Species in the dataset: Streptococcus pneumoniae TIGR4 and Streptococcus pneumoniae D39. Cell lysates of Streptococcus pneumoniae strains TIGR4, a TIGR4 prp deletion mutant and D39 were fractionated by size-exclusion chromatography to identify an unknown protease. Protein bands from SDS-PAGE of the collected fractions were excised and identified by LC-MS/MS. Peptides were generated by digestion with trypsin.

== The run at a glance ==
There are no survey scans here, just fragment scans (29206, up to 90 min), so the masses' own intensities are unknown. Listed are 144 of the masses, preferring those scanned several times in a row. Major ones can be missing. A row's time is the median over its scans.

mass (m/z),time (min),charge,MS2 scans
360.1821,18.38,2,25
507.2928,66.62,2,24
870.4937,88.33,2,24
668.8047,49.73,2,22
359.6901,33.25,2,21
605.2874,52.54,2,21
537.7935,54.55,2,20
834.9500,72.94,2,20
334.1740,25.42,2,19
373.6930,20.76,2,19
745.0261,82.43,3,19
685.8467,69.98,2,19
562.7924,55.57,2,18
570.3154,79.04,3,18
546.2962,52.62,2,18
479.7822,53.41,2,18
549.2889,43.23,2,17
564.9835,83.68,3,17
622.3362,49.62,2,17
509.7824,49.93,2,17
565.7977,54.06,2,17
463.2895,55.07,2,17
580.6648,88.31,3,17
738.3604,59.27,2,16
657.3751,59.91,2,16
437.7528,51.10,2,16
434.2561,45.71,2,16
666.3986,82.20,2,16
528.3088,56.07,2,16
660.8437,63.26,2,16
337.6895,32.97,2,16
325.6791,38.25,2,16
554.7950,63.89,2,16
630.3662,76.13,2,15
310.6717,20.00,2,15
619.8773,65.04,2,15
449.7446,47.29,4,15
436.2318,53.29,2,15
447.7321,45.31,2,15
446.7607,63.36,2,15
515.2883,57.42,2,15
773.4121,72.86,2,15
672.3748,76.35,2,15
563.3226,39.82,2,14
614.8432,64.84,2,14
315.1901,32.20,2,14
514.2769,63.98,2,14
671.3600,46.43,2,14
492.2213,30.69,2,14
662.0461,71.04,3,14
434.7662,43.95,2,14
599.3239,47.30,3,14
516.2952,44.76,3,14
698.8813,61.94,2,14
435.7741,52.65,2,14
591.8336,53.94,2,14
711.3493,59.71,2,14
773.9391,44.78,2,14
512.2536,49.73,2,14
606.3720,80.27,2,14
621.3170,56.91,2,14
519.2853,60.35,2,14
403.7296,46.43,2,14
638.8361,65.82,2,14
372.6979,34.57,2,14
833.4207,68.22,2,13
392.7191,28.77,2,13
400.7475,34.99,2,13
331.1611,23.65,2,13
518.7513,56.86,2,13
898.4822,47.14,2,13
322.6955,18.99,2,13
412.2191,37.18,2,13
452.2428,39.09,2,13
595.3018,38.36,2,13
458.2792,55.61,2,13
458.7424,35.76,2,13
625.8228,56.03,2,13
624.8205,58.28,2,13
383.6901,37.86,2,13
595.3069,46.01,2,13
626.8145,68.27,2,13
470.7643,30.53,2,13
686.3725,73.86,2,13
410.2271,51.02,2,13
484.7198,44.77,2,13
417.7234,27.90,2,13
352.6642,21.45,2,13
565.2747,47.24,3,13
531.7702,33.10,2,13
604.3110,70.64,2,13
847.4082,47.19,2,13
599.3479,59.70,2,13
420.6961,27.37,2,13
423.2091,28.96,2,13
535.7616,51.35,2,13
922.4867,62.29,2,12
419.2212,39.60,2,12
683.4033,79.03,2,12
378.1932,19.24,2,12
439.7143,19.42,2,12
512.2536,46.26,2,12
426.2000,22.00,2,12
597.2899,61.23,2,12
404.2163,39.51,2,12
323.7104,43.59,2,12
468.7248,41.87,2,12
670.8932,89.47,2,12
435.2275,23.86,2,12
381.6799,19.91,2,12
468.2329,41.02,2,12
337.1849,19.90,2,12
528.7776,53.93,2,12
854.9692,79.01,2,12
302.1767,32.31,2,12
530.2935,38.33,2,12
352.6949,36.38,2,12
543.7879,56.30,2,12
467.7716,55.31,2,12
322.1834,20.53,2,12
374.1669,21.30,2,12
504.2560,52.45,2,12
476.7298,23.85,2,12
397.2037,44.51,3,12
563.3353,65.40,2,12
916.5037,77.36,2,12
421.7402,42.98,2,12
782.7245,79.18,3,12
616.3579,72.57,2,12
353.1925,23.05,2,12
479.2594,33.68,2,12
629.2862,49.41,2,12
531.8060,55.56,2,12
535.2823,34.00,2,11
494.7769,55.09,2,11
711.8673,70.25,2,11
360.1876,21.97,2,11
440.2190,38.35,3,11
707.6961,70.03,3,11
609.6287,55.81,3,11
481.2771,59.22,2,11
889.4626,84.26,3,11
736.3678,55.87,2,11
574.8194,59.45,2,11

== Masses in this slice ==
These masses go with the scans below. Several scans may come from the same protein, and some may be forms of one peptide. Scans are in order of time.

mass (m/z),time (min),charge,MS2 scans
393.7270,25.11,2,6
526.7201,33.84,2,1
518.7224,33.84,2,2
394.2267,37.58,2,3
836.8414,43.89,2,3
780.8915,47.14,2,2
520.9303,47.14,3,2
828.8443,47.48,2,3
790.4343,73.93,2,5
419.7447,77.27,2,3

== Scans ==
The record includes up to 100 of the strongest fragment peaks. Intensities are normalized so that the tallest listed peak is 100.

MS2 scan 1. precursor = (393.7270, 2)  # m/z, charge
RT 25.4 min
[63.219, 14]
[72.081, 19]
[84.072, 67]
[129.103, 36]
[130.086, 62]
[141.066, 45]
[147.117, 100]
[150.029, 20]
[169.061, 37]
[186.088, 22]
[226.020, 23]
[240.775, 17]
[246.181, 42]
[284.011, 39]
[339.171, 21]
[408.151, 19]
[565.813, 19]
Top hit: ANQQVVK
Certainty: 45%
Competing matches: another sequence or form, 55%
From: RNA-binding protein KhpB (kphB, A0A0H2ZPS7), if the peptide is right
Labelled peaks:
- y1-17, 130.086
- y2, 246.181
- b2-17, 169.061
- y1-18, 129.103
- b2, 186.088
- imm(V), 72.081

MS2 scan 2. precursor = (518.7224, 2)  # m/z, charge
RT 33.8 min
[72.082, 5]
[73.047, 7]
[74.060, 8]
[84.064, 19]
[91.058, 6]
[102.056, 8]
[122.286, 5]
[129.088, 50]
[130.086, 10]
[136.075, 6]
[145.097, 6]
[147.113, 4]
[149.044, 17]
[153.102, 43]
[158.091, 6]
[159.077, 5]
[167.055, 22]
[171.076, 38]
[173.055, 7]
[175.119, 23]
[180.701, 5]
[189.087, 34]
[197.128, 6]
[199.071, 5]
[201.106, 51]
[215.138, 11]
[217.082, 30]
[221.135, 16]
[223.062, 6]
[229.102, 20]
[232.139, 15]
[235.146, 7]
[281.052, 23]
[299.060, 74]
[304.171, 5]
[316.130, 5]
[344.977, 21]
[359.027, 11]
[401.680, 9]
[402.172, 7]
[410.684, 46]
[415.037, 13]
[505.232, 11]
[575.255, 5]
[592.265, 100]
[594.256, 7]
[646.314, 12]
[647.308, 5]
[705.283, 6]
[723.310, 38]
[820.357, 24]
Top hit: TDPMSNSER
Certainty: 99%
From: RNA-binding protein KhpB (kphB, A0A0H2ZPS7)
Labelled peaks:
- y5, 592.265
- y7^2, 410.684
- y6, 723.310
- a2, 189.087
- b2, 217.082
- y7, 820.357
- y1, 175.119
- y4, 505.232
- y7-18^2, 401.680
- imm(E), 102.056
- a1, 74.060
- y7-17^2, 402.172
- y1-17, 158.091
- internal PMS, 316.130
- b2-18, 199.071

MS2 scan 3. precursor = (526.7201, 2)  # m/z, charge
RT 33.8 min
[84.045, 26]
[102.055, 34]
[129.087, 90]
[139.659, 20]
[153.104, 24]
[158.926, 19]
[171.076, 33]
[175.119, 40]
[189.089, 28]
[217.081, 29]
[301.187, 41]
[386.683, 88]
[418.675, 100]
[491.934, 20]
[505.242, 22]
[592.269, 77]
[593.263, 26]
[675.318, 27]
Against scan 2, the neutral mass is about 16.00 Da heavier. Recurring here: that scan's b2, y1, y4 and y5. Shifted by that mass, divided by the ion's charge: that scan's y7^2 to 418.675.
Top hit: TDPM[Oxidation]SNSER
Certainty: 99%
From: RNA-binding protein KhpB (kphB, A0A0H2ZPS7)
Labelled peaks:
- y7^2, 418.675
- y7-64^2, 386.683
- y5, 592.269
- y1, 175.119
- imm(E), 102.055
- b2, 217.081
- a2, 189.089
- imm(E-18), 84.045
- y4, 505.242

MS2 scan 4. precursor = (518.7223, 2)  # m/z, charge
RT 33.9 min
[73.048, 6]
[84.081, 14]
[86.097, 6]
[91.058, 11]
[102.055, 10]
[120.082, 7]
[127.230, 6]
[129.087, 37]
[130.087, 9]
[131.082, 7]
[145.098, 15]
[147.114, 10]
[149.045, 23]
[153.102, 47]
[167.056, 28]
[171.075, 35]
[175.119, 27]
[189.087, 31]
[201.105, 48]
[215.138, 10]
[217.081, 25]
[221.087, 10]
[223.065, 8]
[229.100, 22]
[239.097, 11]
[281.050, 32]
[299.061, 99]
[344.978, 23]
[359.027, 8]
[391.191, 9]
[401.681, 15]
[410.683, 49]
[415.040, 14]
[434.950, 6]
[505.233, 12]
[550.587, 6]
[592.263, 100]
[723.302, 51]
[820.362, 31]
Same precursor as scan 2 and at about the same time. Shared peaks include scan 2's b2, y1, y4, y5, y6, y7 and y7^2.
Top hit: TDPMSNSER
Certainty: 99%
From: RNA-binding protein KhpB (kphB, A0A0H2ZPS7)
Labelled peaks:
- y5, 592.263
- y6, 723.302
- y7^2, 410.683
- y7, 820.362
- a2, 189.087
- y1, 175.119
- b2, 217.081
- y7-18^2, 401.681
- y4, 505.233
- imm(E), 102.055
- y3, 391.191

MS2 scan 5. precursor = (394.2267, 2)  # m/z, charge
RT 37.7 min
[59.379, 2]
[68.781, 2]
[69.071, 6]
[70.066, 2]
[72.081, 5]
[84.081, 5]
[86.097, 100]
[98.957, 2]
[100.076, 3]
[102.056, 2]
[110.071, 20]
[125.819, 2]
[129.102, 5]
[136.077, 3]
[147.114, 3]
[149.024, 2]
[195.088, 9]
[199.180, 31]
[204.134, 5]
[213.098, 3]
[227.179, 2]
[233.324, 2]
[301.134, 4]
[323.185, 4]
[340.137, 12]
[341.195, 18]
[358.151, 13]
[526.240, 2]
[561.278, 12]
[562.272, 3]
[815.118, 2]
Top hit: IIGYHGK
Certainty: 95%
From: RNA-binding protein KhpB (kphB, A0A0H2ZPS7)
Labelled peaks:
- imm(L/I), 86.097
- a2, 199.180
- imm(H), 110.071
- y3, 341.195
- internal GYH, 358.151
- y5, 561.278
- internal HG, 195.088
- y2, 204.134
- y1-18, 129.102
- imm(K-17), 84.081
- y3-18, 323.185
- y1, 147.114
- imm(Y), 136.077
- b2, 227.179

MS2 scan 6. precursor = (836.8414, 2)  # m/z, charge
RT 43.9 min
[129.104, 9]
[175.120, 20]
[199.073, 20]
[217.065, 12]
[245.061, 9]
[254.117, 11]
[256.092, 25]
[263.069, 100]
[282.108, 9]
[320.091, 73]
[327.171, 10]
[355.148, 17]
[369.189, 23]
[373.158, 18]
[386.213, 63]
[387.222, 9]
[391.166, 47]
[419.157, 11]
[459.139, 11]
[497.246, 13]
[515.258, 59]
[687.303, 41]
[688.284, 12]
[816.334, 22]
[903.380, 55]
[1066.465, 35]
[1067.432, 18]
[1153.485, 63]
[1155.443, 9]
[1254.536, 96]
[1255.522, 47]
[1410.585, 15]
Top hit: M[Oxidation]DGVTSYSEGDEPNR
Certainty: 99%
From: RNA-binding protein KhpB (kphB, A0A0H2ZPS7)
Labelled peaks:
- b2, 263.069
- y11, 1254.536
- b3, 320.091
- y10, 1153.485
- y3, 386.213
- y4, 515.258
- y8, 903.380
- a4, 391.166
- y6, 687.303
- b3-64, 256.092
- y3-17, 369.189
- y7, 816.334
- b2-64, 199.073
- y1, 175.120
- y4-18, 497.246
- b4, 419.157
- b2-18, 245.061

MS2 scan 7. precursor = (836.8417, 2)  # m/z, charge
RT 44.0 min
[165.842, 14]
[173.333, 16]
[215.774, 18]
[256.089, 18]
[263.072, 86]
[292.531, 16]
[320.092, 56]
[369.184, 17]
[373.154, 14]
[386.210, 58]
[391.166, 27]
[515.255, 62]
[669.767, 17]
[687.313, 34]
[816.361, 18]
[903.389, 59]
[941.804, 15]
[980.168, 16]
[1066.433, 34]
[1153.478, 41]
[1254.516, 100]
Same precursor as scan 6 and at about the same time. The peaks in common include scan 6's b2, b3, y3, y4, y6, y8, y10 and y11.
Top hit: M[Oxidation]DGVTSYSEGDEPNR
Certainty: 99%
From: RNA-binding protein KhpB (kphB, A0A0H2ZPS7)
Labelled peaks:
- y11, 1254.516
- b2, 263.072
- y4, 515.255
- y8, 903.389
- y3, 386.210
- b3, 320.092
- y10, 1153.478
- y9, 1066.433
- y6, 687.313
- y7, 816.361
- y3-17, 369.184

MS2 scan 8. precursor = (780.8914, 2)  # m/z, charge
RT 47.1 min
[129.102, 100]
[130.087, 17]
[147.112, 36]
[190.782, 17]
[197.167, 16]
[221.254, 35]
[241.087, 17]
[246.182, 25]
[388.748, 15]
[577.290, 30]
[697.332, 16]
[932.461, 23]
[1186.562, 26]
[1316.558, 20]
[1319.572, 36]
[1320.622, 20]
Top hit: KIEEEGQGISDEVK
Certainty: 90%
From: RNA-binding protein KhpB (kphB, A0A0H2ZPS7)
Labelled peaks:
- y1-18, 129.102
- y12, 1319.572
- y1, 147.112
- y5, 577.290
- b11, 1186.562
- y2, 246.182
- y9, 932.461
- y1-17, 130.087

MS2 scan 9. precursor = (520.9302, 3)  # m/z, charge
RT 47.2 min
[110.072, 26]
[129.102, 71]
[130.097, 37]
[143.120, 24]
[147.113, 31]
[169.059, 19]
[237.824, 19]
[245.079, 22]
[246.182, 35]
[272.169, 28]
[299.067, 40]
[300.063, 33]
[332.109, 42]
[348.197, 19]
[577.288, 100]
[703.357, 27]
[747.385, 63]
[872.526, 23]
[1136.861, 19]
Same neutral mass as scan 8, in a different charge state and at about the same time. Recurring here: that scan's y1, y2 and y5.
Top hit: KIEEEGQGISDEVK
Certainty: 90%
From: RNA-binding protein KhpB (kphB, A0A0H2ZPS7)
Labelled peaks:
- y5, 577.288
- y1-18, 129.102
- y7, 747.385
- internal SDE, 332.109
- y2, 246.182
- y1, 147.113

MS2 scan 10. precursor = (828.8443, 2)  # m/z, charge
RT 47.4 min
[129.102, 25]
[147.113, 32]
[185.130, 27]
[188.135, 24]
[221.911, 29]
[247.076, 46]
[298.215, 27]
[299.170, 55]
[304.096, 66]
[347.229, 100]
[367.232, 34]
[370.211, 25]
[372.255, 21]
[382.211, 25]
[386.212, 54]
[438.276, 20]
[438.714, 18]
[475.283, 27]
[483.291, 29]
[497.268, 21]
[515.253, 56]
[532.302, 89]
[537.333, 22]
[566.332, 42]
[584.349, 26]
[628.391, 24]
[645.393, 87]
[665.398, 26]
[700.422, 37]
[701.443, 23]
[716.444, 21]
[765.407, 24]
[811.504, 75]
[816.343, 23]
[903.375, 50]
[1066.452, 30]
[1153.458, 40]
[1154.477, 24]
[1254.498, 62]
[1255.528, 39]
Against scan 6, this peptide measures about 15.99 Da lighter. Recurring here: scan 6's y3, y4, y7 and y8. Shifted by that mass: that scan's b2 to 247.076, b3 to 304.096.
Top hit: MDGVTSYSEGDEPNR
Certainty: 99%
From: RNA-binding protein KhpB (kphB, A0A0H2ZPS7)
Labelled peaks:
- b3, 304.096
- y11, 1254.498
- y4, 515.253
- y3, 386.212
- y8, 903.375
- b2, 247.076
- y10, 1153.458
- y9, 1066.452
- y7, 816.343

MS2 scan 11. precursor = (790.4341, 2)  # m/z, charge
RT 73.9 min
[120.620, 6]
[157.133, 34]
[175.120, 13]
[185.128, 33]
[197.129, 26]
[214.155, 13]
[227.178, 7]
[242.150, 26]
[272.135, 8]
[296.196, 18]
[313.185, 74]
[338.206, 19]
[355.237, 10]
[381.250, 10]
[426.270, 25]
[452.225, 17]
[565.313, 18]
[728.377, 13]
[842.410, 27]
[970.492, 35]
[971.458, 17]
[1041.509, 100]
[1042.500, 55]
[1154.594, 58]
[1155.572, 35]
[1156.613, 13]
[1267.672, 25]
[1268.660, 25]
Top hit: ALQLLAQNYLYNR
Certainty: 99%
From: RNA-binding protein KhpB (kphB, A0A0H2ZPS7)
Labelled peaks:
- y8, 1041.509
- b3, 313.185
- y9, 1154.594
- y7, 970.492
- a2, 157.133
- b2, 185.128
- y6, 842.410
- internal LQ, 242.150
- y10, 1267.672
- b4, 426.270
- y4, 565.313
- y3, 452.225
- y1, 175.120
- internal LQ-28, 214.155
- y5, 728.377
- internal LQL, 355.237
- y2-17, 272.135
- internal LL, 227.178

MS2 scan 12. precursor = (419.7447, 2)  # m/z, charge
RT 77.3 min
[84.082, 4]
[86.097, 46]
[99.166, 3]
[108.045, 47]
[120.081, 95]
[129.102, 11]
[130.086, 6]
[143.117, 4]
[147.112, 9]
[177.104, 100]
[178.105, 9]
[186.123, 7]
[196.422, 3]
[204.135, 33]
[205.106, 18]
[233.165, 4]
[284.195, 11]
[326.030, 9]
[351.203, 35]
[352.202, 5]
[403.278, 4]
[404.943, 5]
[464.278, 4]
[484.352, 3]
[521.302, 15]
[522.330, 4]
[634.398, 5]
Top hit: GFLGLFGK
Certainty: 99%
From: RNA-binding protein KhpB (kphB, A0A0H2ZPS7)
Labelled peaks:
- a2, 177.104
- imm(F), 120.081
- imm(L/I), 86.097
- y3, 351.203
- y2, 204.135
- y5, 521.302
- internal LGL, 284.195
- y1-18, 129.102
- y1, 147.112
- a2 isotope, 178.105
- y2-18, 186.123
- y1-17, 130.086
- y6, 634.398
- imm(K-17), 84.082
- y4, 464.278

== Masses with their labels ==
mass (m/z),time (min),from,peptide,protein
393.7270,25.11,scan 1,ANQQVVK (only a guess),"kphB, if the peptide is right"
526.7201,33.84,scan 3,TDPM[Oxidation]SNSER,kphB
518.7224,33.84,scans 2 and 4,TDPMSNSER,kphB
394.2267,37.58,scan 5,IIGYHGK,kphB
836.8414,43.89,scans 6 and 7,M[Oxidation]DGVTSYSEGDEPNR,kphB
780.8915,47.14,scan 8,KIEEEGQGISDEVK,kphB
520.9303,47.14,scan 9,KIEEEGQGISDEVK,kphB
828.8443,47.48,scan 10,MDGVTSYSEGDEPNR,kphB
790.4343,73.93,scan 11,ALQLLAQNYLYNR,kphB
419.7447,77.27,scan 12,GFLGLFGK,kphB

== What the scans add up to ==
- Scans 2, 3, 4, 5, 6, 7, 8, 9, 10, 11 and 12: 6 peptides of RNA-binding protein KhpB (kphB, A0A0H2ZPS7). These scans cover residues 38-45, 101-114, 225-231, 235-247, 289-297 and 307-321 of its 328 residues. Scan 1 may belong here too.